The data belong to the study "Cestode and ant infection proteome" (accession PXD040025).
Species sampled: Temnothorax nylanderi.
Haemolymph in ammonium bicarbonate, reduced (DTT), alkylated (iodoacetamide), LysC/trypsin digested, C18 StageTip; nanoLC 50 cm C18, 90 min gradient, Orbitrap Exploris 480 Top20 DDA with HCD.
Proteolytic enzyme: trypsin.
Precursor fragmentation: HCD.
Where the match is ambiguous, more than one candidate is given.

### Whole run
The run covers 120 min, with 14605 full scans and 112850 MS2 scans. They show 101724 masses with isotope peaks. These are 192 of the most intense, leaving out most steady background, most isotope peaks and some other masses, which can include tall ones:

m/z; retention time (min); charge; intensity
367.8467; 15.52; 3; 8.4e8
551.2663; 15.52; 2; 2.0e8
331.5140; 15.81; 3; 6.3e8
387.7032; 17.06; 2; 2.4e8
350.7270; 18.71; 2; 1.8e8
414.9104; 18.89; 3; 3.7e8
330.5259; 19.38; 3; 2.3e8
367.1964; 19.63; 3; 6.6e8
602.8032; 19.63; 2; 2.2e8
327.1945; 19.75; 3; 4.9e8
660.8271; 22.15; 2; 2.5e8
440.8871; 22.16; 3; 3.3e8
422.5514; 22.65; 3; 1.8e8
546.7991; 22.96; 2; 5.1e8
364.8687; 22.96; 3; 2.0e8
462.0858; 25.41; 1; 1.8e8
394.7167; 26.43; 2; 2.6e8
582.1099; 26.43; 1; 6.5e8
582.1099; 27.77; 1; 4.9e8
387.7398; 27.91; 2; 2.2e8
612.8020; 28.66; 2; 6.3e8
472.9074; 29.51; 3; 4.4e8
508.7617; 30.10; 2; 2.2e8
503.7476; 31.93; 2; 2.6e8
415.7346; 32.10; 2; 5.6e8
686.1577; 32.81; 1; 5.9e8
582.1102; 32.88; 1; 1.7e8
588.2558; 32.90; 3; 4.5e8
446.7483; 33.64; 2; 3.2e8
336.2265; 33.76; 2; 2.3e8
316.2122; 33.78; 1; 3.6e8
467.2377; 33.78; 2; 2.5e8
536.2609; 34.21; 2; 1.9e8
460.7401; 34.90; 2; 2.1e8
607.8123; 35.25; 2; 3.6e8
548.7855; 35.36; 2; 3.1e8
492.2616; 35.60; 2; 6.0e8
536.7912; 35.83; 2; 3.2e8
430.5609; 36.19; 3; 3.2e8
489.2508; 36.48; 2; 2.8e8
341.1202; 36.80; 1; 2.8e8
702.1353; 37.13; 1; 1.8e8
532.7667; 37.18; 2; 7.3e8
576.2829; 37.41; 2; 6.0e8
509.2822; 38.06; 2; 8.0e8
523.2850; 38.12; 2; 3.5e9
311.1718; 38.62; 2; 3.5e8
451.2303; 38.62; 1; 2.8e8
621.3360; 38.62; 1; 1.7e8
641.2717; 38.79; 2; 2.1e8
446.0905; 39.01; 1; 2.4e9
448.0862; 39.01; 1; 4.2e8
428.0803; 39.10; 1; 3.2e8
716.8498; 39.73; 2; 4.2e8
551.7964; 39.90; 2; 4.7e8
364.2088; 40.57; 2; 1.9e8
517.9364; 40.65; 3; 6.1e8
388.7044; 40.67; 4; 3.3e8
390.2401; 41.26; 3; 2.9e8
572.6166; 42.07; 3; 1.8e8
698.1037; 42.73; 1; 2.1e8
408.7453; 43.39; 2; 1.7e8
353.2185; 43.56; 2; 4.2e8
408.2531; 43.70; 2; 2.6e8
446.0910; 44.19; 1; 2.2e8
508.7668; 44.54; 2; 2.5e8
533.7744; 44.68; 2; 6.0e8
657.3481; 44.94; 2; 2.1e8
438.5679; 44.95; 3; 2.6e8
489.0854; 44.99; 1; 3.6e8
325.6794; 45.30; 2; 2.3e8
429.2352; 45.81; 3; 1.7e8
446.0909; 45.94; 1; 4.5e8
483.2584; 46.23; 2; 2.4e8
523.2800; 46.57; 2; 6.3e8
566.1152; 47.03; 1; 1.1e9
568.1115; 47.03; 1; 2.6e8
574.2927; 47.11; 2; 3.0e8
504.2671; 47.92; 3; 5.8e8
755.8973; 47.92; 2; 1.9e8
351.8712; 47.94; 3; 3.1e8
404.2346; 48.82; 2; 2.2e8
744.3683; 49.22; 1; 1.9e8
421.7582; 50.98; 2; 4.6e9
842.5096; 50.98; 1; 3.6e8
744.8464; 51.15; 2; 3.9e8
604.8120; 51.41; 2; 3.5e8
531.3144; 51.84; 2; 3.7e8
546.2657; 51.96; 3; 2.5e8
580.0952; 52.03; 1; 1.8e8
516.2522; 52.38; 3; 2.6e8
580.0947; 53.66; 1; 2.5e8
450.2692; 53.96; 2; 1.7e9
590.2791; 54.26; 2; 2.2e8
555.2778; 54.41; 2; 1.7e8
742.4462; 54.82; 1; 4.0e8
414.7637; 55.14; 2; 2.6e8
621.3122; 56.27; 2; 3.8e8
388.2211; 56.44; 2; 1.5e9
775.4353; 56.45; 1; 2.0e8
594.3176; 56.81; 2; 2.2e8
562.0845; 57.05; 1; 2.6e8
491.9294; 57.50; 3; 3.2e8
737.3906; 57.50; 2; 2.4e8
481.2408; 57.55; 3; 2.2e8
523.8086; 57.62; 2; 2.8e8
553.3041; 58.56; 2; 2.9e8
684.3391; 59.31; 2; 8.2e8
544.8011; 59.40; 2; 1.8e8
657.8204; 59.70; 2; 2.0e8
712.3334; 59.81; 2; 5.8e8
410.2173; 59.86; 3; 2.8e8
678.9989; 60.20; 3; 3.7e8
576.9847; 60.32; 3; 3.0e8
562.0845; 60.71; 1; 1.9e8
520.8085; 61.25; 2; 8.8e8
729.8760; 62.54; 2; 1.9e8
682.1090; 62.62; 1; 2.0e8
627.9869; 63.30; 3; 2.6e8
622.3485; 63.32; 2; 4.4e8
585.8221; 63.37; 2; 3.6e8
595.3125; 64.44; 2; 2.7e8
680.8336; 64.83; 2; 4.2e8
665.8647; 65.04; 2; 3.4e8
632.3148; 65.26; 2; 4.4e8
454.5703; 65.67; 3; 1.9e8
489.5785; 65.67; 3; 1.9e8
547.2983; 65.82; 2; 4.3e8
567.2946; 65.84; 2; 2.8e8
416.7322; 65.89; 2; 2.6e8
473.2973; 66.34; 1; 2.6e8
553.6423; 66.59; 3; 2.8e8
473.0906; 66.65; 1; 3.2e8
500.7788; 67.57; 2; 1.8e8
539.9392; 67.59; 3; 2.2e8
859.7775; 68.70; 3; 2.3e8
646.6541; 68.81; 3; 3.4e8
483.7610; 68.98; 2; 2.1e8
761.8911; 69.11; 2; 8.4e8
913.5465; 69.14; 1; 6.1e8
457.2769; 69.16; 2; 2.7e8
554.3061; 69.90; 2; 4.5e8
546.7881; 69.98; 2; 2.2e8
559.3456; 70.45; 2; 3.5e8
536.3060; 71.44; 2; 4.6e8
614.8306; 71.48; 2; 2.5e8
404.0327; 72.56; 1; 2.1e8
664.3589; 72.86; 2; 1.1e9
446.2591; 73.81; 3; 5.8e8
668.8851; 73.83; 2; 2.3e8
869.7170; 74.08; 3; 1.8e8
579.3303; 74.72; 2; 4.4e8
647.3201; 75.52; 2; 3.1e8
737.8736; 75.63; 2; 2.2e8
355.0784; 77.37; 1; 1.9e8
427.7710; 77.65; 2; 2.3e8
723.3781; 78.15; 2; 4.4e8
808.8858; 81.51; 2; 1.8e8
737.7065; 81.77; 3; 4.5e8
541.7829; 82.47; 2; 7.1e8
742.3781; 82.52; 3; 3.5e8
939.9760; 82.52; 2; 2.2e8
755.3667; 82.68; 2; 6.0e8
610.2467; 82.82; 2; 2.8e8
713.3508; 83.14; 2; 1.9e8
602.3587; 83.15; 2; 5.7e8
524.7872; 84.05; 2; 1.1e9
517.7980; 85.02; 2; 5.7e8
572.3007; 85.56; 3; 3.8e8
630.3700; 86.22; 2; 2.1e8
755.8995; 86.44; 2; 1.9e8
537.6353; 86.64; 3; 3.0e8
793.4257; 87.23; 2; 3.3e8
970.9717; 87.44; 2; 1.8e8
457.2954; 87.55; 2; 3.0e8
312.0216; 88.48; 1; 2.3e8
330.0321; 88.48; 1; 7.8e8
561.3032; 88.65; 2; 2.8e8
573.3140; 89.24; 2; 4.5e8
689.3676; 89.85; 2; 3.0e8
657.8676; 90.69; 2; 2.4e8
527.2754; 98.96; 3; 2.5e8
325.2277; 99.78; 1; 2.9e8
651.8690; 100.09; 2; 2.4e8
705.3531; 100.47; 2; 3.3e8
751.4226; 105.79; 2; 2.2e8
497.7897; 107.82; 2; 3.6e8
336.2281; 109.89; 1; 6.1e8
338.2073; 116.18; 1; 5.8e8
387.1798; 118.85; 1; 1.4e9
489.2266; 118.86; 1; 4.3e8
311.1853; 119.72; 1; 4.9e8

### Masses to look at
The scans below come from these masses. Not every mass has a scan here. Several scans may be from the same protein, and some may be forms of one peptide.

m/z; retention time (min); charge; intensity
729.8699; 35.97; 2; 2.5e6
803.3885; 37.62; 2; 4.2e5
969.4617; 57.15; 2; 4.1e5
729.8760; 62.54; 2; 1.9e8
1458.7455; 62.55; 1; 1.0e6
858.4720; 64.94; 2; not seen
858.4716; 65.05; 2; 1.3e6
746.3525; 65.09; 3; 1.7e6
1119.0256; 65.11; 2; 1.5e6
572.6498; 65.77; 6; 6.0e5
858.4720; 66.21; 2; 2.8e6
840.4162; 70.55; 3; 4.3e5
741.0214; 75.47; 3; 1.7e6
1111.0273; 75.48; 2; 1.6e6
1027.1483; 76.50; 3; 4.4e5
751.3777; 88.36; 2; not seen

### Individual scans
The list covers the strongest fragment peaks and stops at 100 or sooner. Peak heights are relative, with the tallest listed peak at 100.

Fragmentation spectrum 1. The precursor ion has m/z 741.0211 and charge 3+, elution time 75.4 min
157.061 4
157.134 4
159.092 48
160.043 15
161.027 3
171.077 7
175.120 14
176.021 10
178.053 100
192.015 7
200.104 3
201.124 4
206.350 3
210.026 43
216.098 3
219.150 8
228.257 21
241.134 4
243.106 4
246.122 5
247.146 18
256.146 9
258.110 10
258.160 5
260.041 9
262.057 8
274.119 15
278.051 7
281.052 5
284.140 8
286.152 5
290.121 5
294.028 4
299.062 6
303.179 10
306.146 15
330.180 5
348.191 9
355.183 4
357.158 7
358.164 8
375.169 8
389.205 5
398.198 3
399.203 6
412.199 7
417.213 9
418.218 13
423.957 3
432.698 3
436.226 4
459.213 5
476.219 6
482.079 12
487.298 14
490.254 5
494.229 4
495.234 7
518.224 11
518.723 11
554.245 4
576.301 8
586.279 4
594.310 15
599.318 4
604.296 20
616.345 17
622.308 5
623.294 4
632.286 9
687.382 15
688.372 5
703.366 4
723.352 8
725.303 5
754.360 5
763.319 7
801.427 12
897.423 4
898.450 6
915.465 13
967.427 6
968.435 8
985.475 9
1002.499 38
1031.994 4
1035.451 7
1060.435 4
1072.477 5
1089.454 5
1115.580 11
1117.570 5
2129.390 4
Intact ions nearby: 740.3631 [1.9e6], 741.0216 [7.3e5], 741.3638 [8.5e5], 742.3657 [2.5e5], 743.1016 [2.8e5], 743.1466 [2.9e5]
Matched peaks:
- y(1) +R, 175.120
- y(2) +Q, 303.179
- y(4) +AI, 487.298
- y(5) +E, 616.345
- y(6) +A, 687.382
- y(7) +N, 801.427
- y(8) +N, 915.465
- y(9) +S, 1002.499
- y(10) +I, 1115.580
- b(2) +PW, 284.140
- b(3) +Q, 412.199
- b(5) +GY, 632.286
- b(6) +M, 763.319
- b(9) +TNG, 1035.451
- y(2)-NH3, 286.152
- y(5)-NH3, 599.318
- y(8)-NH3, 898.450
- y(9)-NH3, 985.475
- b(10)-NH3, 1089.454
- a(2), 256.146
- W immonium, 159.092
Proposed peptides:
1. PWQGYMTNGAISNNAEAIQR	0.99
Protein: Transferrin (DBV15_00836, A0A4S2KKH7, Temnothorax longispinosus)

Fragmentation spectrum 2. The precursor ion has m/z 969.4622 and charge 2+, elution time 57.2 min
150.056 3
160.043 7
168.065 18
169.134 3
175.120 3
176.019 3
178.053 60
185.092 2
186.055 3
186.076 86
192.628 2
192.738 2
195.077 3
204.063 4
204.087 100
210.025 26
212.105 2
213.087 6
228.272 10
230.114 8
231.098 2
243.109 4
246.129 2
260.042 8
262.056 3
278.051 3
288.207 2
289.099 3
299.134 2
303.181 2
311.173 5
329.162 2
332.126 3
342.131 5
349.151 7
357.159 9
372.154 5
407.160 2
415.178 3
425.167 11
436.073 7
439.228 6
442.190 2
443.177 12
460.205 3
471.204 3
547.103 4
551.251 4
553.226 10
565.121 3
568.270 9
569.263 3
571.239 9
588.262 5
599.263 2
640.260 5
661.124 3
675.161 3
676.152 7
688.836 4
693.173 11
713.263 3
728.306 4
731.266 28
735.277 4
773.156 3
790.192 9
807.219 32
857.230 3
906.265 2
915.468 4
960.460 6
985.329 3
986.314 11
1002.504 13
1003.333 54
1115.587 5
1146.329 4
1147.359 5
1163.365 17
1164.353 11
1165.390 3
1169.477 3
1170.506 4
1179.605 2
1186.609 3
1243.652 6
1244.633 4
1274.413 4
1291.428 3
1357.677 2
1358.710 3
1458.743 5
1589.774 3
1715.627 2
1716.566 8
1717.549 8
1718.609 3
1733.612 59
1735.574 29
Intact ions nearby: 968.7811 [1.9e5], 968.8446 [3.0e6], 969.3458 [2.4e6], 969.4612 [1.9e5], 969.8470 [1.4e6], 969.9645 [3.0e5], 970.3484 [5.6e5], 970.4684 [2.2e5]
Relative to scan 1, this peptide measures about 283.13 Da lighter. The peaks in common include scan 1's y(1), y(2), y(8), y(9) and y(10). Moved by the same mass: scan 1's b(5) to 349.151 (b(3) here).
Matched peaks:
- y(1) +R, 175.120
- y(2) +Q, 303.181
- y(8), 915.468
- y(9) +S, 1002.504
- y(10) +I, 1115.587
- y(11) +A, 1186.609
- y(12) +G, 1243.652
- y(13) +N, 1357.677
- y(14) +T, 1458.743
- y(15) +M, 1589.774
- b(3) +QGY, 349.151
- b(3)-NH3, 332.126
- b(7)-NH3, 735.277
- prec-H2O++, 960.460
Proposed peptides:
1. QGYMTNGAISNNAEAIQR	0.90
Protein: Transferrin (DBV15_00836, A0A4S2KKH7, Temnothorax longispinosus)

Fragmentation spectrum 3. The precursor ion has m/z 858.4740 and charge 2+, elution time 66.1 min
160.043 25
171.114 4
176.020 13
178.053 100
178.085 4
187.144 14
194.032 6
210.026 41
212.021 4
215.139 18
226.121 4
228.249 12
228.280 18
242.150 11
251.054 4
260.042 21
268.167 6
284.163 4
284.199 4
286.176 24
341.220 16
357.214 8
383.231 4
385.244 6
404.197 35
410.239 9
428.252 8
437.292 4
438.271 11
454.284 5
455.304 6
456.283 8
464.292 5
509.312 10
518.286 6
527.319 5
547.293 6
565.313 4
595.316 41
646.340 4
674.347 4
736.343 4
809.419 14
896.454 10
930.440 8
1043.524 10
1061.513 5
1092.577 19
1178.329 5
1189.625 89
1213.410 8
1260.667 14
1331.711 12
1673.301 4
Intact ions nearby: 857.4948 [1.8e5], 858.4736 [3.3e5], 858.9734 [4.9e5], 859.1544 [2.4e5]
Matched peaks:
- y(3) +H[+57.0215]LK, 454.284
- y(6) +PEE, 809.419
- y(7) +S, 896.454
- y(9) +PV, 1092.577
- y(10) +P, 1189.625
- y(10)++, 595.316
- y(11) +A, 1260.667
- y(12) +A, 1331.711
- b(2) +TL, 215.139
- b(3) +A, 286.176
- b(4) +V, 385.244
- b(5) +A, 456.283
- b(6) +A, 527.319
- y(4)-H2O, 565.313
- b(3)-H2O, 268.167
- b(5)-H2O, 438.271
- b(6)-H2O, 509.312
- a(2), 187.144
- int(AV), 171.114
- int(AVA), 242.150
- int(PVS), 284.163
- int(LAV), 284.199
Proposed peptides:
1. TLAVAAPPVSPEEH[+57.0215]LK	0.70
Protein: Transferrin (DBV15_00836, A0A4S2KKH7, Temnothorax longispinosus), if the peptide is right

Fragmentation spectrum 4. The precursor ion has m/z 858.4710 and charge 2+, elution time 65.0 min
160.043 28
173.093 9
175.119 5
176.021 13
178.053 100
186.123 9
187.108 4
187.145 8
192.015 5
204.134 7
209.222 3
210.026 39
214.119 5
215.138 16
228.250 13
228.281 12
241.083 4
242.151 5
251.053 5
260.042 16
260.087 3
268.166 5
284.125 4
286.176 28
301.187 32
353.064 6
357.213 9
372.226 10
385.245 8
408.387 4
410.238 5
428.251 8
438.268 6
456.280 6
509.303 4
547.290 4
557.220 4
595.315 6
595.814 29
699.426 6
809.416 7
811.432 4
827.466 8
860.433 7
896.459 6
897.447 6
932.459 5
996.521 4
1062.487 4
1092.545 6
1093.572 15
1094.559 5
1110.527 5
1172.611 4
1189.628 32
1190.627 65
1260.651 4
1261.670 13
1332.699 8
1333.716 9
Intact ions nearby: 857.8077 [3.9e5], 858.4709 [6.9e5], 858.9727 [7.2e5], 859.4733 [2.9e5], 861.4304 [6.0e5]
Matched peaks:
- y(1) +K[+57.0215], 204.134
- y(6), 809.416
- y(7) +S, 896.459
- y(10) +PPV, 1189.628
- y(10)++, 595.315
- y(11) +A, 1260.651
- b(2) +TL, 215.138
- b(3) +A, 286.176
- b(4) +V, 385.245
- b(5) +A, 456.280
- y(1)-H2O, 186.123
- y(1)-NH3, 187.108
- y(10)-NH3, 1172.611
- b(3)-H2O, 268.166
- b(5)-H2O, 438.268
- b(6)-H2O, 509.303
- a(2), 187.145
- int(AVA), 242.151
Proposed peptides:
1. TLAVAAPPVSPEEHLK[+57.0215]	0.50
2. TLAVAAPPVSPEEH[+57.0215]LK	0.15
Protein: Transferrin (DBV15_00836, A0A4S2KKH7, Temnothorax longispinosus), if the peptide is right

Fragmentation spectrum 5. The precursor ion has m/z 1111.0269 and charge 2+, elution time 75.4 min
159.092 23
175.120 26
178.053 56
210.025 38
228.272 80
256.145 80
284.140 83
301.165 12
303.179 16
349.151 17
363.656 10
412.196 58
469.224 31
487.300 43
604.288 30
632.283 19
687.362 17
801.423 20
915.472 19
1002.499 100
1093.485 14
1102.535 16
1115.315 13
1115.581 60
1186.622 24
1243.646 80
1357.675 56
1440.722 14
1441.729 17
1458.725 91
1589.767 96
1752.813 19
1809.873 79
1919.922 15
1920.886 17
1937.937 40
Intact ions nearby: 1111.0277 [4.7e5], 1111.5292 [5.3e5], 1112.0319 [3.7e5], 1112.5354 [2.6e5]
Same neutral mass as scan 1, at another charge and at about the same time. Shared peaks include scan 1's b(5), y(1), y(2), y(4), y(7), y(8), y(9) and y(10).
Matched peaks:
- y(1) +R, 175.120
- y(2) +Q, 303.179
- y(4) +AI, 487.300
- y(7) +NAE, 801.423
- y(8) +N, 915.472
- y(9) +S, 1002.499
- y(10) +I, 1115.581
- y(11) +A, 1186.622
- y(12) +G, 1243.646
- y(13) +N, 1357.675
- y(14) +T, 1458.725
- y(15) +M, 1589.767
- y(16) +Y, 1752.813
- y(17) +G, 1809.873
- y(18) +Q, 1937.937
- b(2) +PW, 284.140
- b(3) +Q, 412.196
- b(4) +G, 469.224
- b(5) +Y, 632.283
- y(14)-H2O, 1440.722
- y(14)-NH3, 1441.729
- y(18)-H2O, 1919.922
- y(18)-NH3, 1920.886
- a(2), 256.145
- a(5), 604.288
- prec-NH3++, 1102.535
- int(QGY), 349.151
- W immonium, 159.092
Proposed peptides:
1. PWQGYMTNGAISNNAEAIQR	0.99
Protein: Transferrin (DBV15_00836, A0A4S2KKH7, Temnothorax longispinosus)

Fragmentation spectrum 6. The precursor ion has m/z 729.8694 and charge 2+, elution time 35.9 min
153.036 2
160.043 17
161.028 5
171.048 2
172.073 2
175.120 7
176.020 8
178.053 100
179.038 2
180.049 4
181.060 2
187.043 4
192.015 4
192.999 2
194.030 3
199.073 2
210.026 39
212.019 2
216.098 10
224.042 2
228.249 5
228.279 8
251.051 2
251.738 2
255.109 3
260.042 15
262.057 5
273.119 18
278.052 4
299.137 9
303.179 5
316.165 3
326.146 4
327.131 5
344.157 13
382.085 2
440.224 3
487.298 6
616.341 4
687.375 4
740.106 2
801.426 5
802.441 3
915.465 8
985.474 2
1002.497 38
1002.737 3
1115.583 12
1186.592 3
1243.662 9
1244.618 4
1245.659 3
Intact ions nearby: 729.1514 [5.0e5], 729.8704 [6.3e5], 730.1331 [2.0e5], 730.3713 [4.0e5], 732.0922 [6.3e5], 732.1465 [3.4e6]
Compared with scan 2, this peptide measures about 479.19 Da lighter. Recurring here: scan 2's y(1), y(2), y(8), y(9) and y(10).
Matched peaks:
- y(1) +R, 175.120
- y(2) +Q, 303.179
- y(4) +AI, 487.298
- y(5) +E, 616.341
- y(6) +A, 687.375
- y(7) +N, 801.426
- y(8) +N, 915.465
- y(9) +S, 1002.497
- y(10) +I, 1115.583
- b(2) +TN, 216.098
- b(3) +G, 273.119
- b(4) +A, 344.157
- y(9)-NH3, 985.474
- b(2)-NH3, 199.073
- b(3)-H2O, 255.109
- b(4)-H2O, 326.146
- b(4)-NH3, 327.131
Proposed peptides:
1. TNGAISNNAEAIQR	0.99
Protein: Transferrin (DBV15_00836, A0A4S2KKH7, Temnothorax longispinosus)

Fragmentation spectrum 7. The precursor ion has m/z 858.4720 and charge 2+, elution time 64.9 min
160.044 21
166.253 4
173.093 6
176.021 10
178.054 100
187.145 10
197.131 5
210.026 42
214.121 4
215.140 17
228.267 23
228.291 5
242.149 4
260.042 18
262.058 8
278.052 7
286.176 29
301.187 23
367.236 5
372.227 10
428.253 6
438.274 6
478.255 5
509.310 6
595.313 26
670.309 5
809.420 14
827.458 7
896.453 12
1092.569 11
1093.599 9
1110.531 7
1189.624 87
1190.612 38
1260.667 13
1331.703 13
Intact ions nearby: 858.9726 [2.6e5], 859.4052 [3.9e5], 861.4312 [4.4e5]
Matched peaks:
- y(6), 809.420
- y(7) +S, 896.453
- y(9) +PV, 1092.569
- y(10) +P, 1189.624
- y(10)++, 595.313
- y(11) +A, 1260.667
- y(12) +A, 1331.703
- b(2) +TL, 215.140
- b(3) +A, 286.176
- b(2)-H2O, 197.131
- b(4)-H2O, 367.236
- b(5)-H2O, 438.274
- b(6)-H2O, 509.310
- a(2), 187.145
- int(AVA), 242.149
Proposed peptides:
1. TLAVAAPPVSPEEH[+57.0215]LK	0.50
2. TLAVAAPPVSPE[+57.0215]EHLK	0.10
3. TLAVAAPPVSPEE[+57.0215]HLK	0.10
Protein: Transferrin (DBV15_00836, A0A4S2KKH7, Temnothorax longispinosus), if the peptide is right

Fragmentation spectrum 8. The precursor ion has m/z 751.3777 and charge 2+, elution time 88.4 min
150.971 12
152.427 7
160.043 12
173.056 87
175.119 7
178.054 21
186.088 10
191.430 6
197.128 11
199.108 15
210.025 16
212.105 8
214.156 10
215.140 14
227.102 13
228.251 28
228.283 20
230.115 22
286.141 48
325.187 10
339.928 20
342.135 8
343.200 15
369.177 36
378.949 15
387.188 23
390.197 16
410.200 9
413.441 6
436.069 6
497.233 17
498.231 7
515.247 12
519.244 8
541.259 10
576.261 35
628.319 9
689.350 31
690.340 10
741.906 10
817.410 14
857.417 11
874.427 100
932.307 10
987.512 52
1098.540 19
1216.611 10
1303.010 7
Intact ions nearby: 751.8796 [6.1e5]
Matched peaks:
- y(3) +NEK, 390.197
- y(4) +E, 519.244
- y(5) +G, 576.261
- y(6) +I, 689.350
- y(7) +Q, 817.410
- y(8) +G, 874.427
- y(9) +L, 987.512
- y(11) +TQ, 1216.611
- b(1) +[+43.0058]-E, 173.056
- b(2) +L, 286.141
- b(3) +T, 387.188
- b(4) +Q, 515.247
- b(5) +L, 628.319
- y(10)-NH3, 1098.540
- b(3)-H2O, 369.177
- b(4)-H2O, 497.233
- int(GQ), 186.088
- int(LT-H2O), 197.128
- int(TQ-H2O), 212.105
- int(LT), 215.140
- int(TQ), 230.115
- int(LTQ-H2O), 325.187
- int(LTQ), 343.200
Proposed peptides:
1. [+43.0058]-ELTQLGQIGENEK	0.90
Protein: Transferrin (DBV15_00836, A0A4S2KKH7, Temnothorax longispinosus)

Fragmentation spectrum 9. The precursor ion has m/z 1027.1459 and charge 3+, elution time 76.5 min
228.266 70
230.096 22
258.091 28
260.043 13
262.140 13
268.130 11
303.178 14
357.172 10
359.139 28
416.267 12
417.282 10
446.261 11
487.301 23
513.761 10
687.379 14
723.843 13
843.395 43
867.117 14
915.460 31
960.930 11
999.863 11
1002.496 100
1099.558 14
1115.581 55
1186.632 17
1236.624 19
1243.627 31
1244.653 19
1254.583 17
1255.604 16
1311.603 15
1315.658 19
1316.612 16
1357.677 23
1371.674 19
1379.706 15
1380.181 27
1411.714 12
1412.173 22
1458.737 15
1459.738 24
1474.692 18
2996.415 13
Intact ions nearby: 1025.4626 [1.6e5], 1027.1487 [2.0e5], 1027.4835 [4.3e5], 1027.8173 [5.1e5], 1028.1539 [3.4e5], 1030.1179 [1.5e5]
Compared with scan 1, this peptide measures about 858.37 Da heavier. The peaks in common include that scan's y(2), y(4), y(6), y(8), y(9) and y(10).
Matched peaks:
- y(2) +QR, 303.178
- y(3) +I, 416.267
- y(4) +A, 487.301
- y(6) +AE, 687.379
- y(8) +NN, 915.460
- y(9) +S, 1002.496
- y(10) +I, 1115.581
- y(11) +A, 1186.632
- y(12) +G, 1243.627
- y(13) +N, 1357.677
- y(14) +T, 1458.737
- b(2) +PC[+57.0215], 258.091
- b(3) +T, 359.139
- b(7), 843.395
- b(10) +PWQ, 1254.583
- b(11) +G, 1311.603
- b(12) +Y, 1474.692
- a(2), 230.096
- y(14) isotope, 1459.738
Proposed peptides:
1. PC[+57.0215]TWAARPWQGYM[+15.9949]TNGAISNNAEAIQR	0.99
Protein: Transferrin (DBV15_00836, A0A4S2KKH7, Temnothorax longispinosus)

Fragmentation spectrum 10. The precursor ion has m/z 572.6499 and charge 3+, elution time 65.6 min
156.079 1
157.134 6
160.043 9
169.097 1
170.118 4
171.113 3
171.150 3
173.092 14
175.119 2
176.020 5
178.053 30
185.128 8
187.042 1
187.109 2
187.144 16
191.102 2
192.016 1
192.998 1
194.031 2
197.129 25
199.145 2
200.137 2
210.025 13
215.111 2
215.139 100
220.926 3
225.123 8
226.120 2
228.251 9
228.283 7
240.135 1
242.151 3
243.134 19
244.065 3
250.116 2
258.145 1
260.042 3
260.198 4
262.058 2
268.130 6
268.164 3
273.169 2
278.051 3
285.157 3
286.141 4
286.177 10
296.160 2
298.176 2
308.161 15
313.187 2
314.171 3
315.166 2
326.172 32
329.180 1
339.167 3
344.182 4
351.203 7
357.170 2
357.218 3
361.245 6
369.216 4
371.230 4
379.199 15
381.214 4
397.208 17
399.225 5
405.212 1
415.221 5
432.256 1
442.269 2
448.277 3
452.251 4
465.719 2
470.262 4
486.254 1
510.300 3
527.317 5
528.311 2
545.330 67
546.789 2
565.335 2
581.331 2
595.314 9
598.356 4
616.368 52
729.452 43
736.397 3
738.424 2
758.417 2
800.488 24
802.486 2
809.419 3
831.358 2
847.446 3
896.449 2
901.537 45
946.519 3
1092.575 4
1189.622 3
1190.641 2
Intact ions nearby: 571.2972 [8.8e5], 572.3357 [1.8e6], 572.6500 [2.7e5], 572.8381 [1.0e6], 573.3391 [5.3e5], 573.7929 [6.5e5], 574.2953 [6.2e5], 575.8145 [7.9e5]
Matched peaks:
- y(2) +LK, 260.198
- y(6), 809.419
- y(6)++, 405.212
- y(7) +S, 896.449
- y(9) +PV, 1092.575
- y(9)++, 546.789
- y(10) +P, 1189.622
- y(10)++, 595.314
- b(2) +TL, 215.139
- b(3) +A, 286.177
- b(6) +VAA, 527.317
- b(2)-H2O, 197.129
- b(3)-H2O, 268.164
- b(9)-H2O, 802.486
- a(2), 187.144
- int(AAP), 240.135
- int(AVA), 242.151
- int(AVAA), 313.187
- int(PPVS), 381.214
Proposed peptides:
1. TLAVAAPPVSPEEH[+57.0215]LK	0.50
2. TLAVAAPPVSPE[+57.0215]EHLK	0.15
3. TLAVAAPPVSPEE[+57.0215]HLK	0.10
Protein: Transferrin (DBV15_00836, A0A4S2KKH7, Temnothorax longispinosus), if the peptide is right

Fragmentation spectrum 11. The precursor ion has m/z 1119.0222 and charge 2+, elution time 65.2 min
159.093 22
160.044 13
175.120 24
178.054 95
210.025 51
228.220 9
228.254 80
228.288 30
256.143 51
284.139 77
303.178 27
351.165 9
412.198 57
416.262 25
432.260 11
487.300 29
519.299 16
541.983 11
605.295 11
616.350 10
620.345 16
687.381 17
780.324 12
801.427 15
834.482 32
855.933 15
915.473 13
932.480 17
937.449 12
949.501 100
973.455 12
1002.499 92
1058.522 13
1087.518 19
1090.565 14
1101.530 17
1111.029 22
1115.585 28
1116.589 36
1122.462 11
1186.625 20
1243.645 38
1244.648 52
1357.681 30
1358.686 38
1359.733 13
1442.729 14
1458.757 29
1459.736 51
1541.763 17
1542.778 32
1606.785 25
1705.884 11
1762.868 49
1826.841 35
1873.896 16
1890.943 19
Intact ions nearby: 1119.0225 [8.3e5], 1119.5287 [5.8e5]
Against scan 1, the neutral mass is about 15.99 Da heavier. The peaks in common include that scan's y(2), y(4), y(5), y(6), y(7), y(8), y(9) and y(10).
Matched peaks:
- y(1) +R, 175.120
- y(2) +Q, 303.178
- y(3) +I, 416.262
- y(4) +A, 487.300
- y(5) +E, 616.350
- y(6) +A, 687.381
- y(7) +N, 801.427
- y(8) +N, 915.473
- y(9) +S, 1002.499
- y(10) +I, 1115.585
- y(11) +A, 1186.625
- y(12) +G, 1243.645
- y(13) +N, 1357.681
- y(14) +T, 1458.757
- b(2) +PW, 284.139
- b(3) +Q, 412.198
- b(10), 1122.462
- y(15)-CH4SO, 1541.763
- a(2), 256.143
- W immonium, 159.093
- y(10) isotope, 1116.589
- y(12) isotope, 1244.648
- y(13) isotope, 1358.686
Proposed peptides:
1. PWQGYM[+15.9949]TNGAISNNAEAIQR	0.99
Protein: Transferrin (DBV15_00836, A0A4S2KKH7, Temnothorax longispinosus)

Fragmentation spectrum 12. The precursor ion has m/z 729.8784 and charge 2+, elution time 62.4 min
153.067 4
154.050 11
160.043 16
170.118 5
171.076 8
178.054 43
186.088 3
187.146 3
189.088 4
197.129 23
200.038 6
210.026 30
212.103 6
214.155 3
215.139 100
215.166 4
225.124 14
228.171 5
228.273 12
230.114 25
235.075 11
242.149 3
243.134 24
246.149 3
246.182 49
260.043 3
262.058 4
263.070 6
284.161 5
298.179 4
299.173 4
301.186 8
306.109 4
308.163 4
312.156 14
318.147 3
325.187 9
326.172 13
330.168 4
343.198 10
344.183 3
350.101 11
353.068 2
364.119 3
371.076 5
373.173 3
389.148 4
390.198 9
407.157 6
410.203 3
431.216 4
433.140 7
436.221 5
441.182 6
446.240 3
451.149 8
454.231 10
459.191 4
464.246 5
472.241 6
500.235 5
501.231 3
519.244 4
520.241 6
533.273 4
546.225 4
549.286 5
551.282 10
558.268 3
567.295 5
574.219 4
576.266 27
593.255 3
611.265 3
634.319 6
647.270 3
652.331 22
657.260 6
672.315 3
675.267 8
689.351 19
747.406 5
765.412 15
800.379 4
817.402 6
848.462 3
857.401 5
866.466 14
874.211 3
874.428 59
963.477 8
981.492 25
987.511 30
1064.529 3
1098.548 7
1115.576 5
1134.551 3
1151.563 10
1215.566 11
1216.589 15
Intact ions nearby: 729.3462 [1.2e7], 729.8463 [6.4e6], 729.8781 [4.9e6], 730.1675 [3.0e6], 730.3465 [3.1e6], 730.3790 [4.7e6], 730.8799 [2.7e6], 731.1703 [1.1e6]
Relative to scan 8, this peptide measures about 43.00 Da lighter. Recurring here: that scan's y(3), y(4), y(5), y(6), y(7), y(8) and y(9). Shifted by that mass: scan 8's b(3) to 344.183, b(4) to 472.241.
Matched peaks:
- y(3) +NEK, 390.198
- y(4) +E, 519.244
- y(5) +G, 576.266
- y(6) +I, 689.351
- y(7) +Q, 817.402
- y(8) +G, 874.428
- y(9) +L, 987.511
- y(10) +Q, 1115.576
- b(2) +EL, 243.134
- b(3) +T, 344.183
- b(4) +Q, 472.241
- y(3)-NH3, 373.173
- y(4)-H2O, 501.231
- y(6)-NH3, 672.315
- y(7)-NH3, 800.379
- y(8)-NH3, 857.401
- y(10)-NH3, 1098.548
- y(10)-H2O++, 549.286
- b(2)-H2O, 225.124
- b(3)-H2O, 326.172
- b(4)-H2O, 454.231
- b(8)-NH3, 866.466
- a(2), 215.139
- int(QLG), 299.173
- int(LTQ-H2O), 325.187
- int(LTQ), 343.198
Proposed peptides:
1. ELTQLGQIGENEK	0.99
Protein: Transferrin (DBV15_00836, A0A4S2KKH7, Temnothorax longispinosus)

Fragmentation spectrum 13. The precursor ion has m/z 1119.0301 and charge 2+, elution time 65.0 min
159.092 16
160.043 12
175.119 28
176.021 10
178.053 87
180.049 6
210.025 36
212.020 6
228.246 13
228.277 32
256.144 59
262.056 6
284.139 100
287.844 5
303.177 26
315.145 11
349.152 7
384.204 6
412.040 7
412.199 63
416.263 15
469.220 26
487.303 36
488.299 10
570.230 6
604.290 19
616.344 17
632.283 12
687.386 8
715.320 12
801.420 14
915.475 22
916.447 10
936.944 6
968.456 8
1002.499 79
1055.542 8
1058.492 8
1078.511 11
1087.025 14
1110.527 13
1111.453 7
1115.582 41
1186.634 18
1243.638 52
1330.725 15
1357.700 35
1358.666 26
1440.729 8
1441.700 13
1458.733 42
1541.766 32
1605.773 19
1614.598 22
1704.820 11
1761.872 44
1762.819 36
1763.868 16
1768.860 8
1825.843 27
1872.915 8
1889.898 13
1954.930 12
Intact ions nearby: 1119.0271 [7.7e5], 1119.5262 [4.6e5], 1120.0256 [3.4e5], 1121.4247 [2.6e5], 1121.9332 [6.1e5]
The same precursor as scan 11 and at about the same time. The peaks in common include that scan's y(7), y(8), y(9), y(10), y(11), y(12), y(13) and y(14).
Matched peaks:
- y(1) +R, 175.119
- y(2) +Q, 303.177
- y(3) +I, 416.263
- y(4) +A, 487.303
- y(5) +E, 616.344
- y(6) +A, 687.386
- y(7) +N, 801.420
- y(8) +N, 915.475
- y(9) +S, 1002.499
- y(10) +I, 1115.582
- y(11) +A, 1186.634
- y(12) +G, 1243.638
- y(13) +N, 1357.700
- y(14) +T, 1458.733
- y(15) +M[+15.9949], 1605.773
- y(16) +Y, 1768.860
- y(17) +G, 1825.843
- b(2) +PW, 284.139
- b(3) +Q, 412.199
- b(4) +G, 469.220
- b(5) +Y, 632.283
- y(14)-H2O, 1440.729
- y(14)-NH3, 1441.700
- y(15)-CH4SO, 1541.766
- y(18)-H2O++, 968.456
- b(6)-CH4SO, 715.320
- a(2), 256.144
- a(3), 384.204
- a(5), 604.290
- prec-CH4SO++, 1087.025
- prec-NH3++, 1110.527
- int(WQ), 315.145
- int(QGY), 349.152
- W immonium, 159.092
Proposed peptides:
1. PWQGYM[+15.9949]TNGAISNNAEAIQR	0.99
Protein: Transferrin (DBV15_00836, A0A4S2KKH7, Temnothorax longispinosus)

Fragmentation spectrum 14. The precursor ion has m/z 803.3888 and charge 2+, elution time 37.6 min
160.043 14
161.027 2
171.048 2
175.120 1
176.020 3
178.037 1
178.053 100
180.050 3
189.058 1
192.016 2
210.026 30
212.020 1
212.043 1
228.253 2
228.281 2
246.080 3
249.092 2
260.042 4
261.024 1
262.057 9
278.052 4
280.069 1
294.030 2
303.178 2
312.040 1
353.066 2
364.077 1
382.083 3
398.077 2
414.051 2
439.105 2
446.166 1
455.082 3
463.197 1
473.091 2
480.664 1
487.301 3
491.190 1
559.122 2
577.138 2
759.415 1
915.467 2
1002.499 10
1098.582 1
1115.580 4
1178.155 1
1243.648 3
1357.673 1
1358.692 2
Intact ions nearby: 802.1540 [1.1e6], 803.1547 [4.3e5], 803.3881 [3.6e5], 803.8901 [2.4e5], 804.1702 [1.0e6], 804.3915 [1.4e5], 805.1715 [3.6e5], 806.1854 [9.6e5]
Relative to scan 11, this peptide measures about 631.27 Da lighter. The peaks in common include scan 11's y(1), y(2), y(4), y(8), y(9), y(10), y(12) and y(13). Moved by the same mass: that scan's b(10) to 491.190 (b(5) here).
Matched peaks:
- y(1) +R, 175.120
- y(2) +Q, 303.178
- y(4) +AI, 487.301
- y(8), 915.467
- y(9) +S, 1002.499
- y(10) +I, 1115.580
- y(12) +GA, 1243.648
- y(13) +N, 1357.673
- b(2) +M[+15.9949]T, 249.092
- b(5) +NGA, 491.190
- a(5), 463.197
Proposed peptides:
1. M[+15.9949]TNGAISNNAEAIQR	0.90
Protein: Transferrin (DBV15_00836, A0A4S2KKH7, Temnothorax longispinosus)

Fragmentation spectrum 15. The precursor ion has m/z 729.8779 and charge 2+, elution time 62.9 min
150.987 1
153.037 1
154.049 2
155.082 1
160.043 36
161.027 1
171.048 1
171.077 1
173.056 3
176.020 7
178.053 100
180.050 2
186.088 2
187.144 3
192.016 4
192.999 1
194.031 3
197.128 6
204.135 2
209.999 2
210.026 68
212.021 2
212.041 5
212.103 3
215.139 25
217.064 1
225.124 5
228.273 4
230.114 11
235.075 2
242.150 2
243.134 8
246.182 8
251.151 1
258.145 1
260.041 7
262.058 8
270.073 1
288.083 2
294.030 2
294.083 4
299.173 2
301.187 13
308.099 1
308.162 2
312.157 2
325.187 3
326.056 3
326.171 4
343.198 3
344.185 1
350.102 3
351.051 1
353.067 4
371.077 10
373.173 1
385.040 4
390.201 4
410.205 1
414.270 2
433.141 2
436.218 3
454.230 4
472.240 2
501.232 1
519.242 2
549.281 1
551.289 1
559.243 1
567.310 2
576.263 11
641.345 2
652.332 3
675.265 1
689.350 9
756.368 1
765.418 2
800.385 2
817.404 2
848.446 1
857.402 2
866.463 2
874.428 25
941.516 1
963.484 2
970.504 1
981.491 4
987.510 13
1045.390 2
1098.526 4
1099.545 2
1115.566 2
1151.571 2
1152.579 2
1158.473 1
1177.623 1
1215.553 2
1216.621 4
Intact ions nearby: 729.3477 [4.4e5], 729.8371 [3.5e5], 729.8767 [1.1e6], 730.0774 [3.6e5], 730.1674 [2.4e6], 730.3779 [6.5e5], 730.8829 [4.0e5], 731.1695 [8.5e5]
The same precursor as scan 12. The peaks in common include that scan's y(3), y(4), y(5), y(6), y(7), y(8), y(9) and y(10).
Matched peaks:
- y(3) +NEK, 390.201
- y(4) +E, 519.242
- y(5) +G, 576.263
- y(6) +I, 689.350
- y(7) +Q, 817.404
- y(8) +G, 874.428
- y(9) +L, 987.510
- y(10) +Q, 1115.566
- y(11) +T, 1216.621
- b(2) +EL, 243.134
- b(3) +T, 344.185
- b(4) +Q, 472.240
- y(2)-H2O, 258.145
- y(3)-NH3, 373.173
- y(4)-H2O, 501.232
- y(5)-NH3, 559.243
- y(7)-NH3, 800.385
- y(8)-NH3, 857.402
- y(10)-H2O++, 549.281
- b(2)-H2O, 225.124
- b(3)-H2O, 326.171
- b(4)-H2O, 454.230
- b(5)-H2O, 567.310
- b(8)-NH3, 866.463
- a(2), 215.139
- int(QLG), 299.173
- int(LTQ-H2O), 325.187
- int(LTQ), 343.198
Proposed peptides:
1. ELTQLGQIGENEK	0.99
Protein: Transferrin (DBV15_00836, A0A4S2KKH7, Temnothorax longispinosus)

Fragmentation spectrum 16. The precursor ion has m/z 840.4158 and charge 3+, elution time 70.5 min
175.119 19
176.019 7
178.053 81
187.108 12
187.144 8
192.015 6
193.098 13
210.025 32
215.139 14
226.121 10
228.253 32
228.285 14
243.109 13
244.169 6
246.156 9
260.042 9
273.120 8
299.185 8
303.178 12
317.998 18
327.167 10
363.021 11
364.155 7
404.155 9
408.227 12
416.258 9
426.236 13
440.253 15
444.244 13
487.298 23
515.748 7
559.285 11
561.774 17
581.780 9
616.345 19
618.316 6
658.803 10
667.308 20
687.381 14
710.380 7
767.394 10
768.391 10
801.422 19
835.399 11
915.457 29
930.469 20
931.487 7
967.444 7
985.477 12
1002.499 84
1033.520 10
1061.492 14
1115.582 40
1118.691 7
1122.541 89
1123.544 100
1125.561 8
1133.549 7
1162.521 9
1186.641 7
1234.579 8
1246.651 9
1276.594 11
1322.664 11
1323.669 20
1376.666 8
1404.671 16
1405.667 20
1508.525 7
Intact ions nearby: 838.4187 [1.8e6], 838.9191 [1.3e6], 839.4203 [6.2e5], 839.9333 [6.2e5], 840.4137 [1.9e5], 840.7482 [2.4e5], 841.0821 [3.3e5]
Against scan 1, this peptide measures about 298.18 Da heavier. The peaks in common include scan 1's y(2), y(4), y(5), y(6), y(7), y(8), y(9) and y(10). Moved by the same mass: scan 1's b(3) to 710.380 (b(6) here), b(5) to 930.469 (b(8) here), b(6) to 1061.492 (b(9) here).
Matched peaks:
- y(1) +R, 175.119
- y(2) +Q, 303.178
- y(3) +I, 416.258
- y(4) +A, 487.298
- y(5) +E, 616.345
- y(6) +A, 687.381
- y(7) +N, 801.422
- y(8) +N, 915.457
- y(9) +S, 1002.499
- y(10) +I, 1115.582
- b(3) +AAR, 299.185
- b(6) +PWQ, 710.380
- b(7) +G, 767.394
- b(8) +Y, 930.469
- b(9) +M, 1061.492
- b(10)++ +T, 581.780
- b(11) +N, 1276.594
- b(12)++ +G, 667.308
- b(13) +A, 1404.671
- y(9)-NH3, 985.477
- b(12)-NH3++, 658.803
- int(NGA), 243.109
- int(TNG), 273.120
- b(13) isotope, 1405.667
Proposed peptides:
1. AARPWQGYMTNGAISNNAEAIQR	0.99
Protein: Transferrin (DBV15_00836, A0A4S2KKH7, Temnothorax longispinosus)

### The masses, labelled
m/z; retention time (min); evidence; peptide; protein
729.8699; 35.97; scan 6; TNGAISNNAEAIQR; Transferrin (A0A4S2KKH7)
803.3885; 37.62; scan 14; M[+15.9949]TNGAISNNAEAIQR; Transferrin (A0A4S2KKH7)
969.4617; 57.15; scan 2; QGYMTNGAISNNAEAIQR; Transferrin (A0A4S2KKH7)
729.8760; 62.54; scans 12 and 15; ELTQLGQIGENEK; Transferrin (A0A4S2KKH7)
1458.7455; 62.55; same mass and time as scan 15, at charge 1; ELTQLGQIGENEK; Transferrin (A0A4S2KKH7)
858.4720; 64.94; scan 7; TLAVAAPPVSPEEH[+57.0215]LK (uncertain); Transferrin (A0A4S2KKH7), if the peptide is right
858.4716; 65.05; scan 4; TLAVAAPPVSPEEHLK[+57.0215] (uncertain); Transferrin (A0A4S2KKH7), if the peptide is right
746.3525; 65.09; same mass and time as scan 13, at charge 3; PWQGYM[+15.9949]TNGAISNNAEAIQR; Transferrin (A0A4S2KKH7)
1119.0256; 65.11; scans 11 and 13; PWQGYM[+15.9949]TNGAISNNAEAIQR; Transferrin (A0A4S2KKH7)
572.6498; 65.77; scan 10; TLAVAAPPVSPEEH[+57.0215]LK (uncertain); Transferrin (A0A4S2KKH7), if the peptide is right
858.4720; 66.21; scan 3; TLAVAAPPVSPEEH[+57.0215]LK (uncertain); Transferrin (A0A4S2KKH7), if the peptide is right
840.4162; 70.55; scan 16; AARPWQGYMTNGAISNNAEAIQR; Transferrin (A0A4S2KKH7)
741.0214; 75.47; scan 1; PWQGYMTNGAISNNAEAIQR; Transferrin (A0A4S2KKH7)
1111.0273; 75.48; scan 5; PWQGYMTNGAISNNAEAIQR; Transferrin (A0A4S2KKH7)
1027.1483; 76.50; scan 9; PC[+57.0215]TWAARPWQGYM[+15.9949]TNGAISNNAEAIQR; Transferrin (A0A4S2KKH7)
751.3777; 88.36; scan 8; [+43.0058]-ELTQLGQIGENEK; Transferrin (A0A4S2KKH7)

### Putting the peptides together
- Scans 1, 2, 5, 6, 8, 9, 11, 12, 13, 14, 15 and 16: 7 peptides of Transferrin (DBV15_00836, A0A4S2KKH7, Temnothorax longispinosus). These scans cover residues 290-316 and 319-331 of its 711 residues. Scans 3, 4, 7 and 10 may belong here too.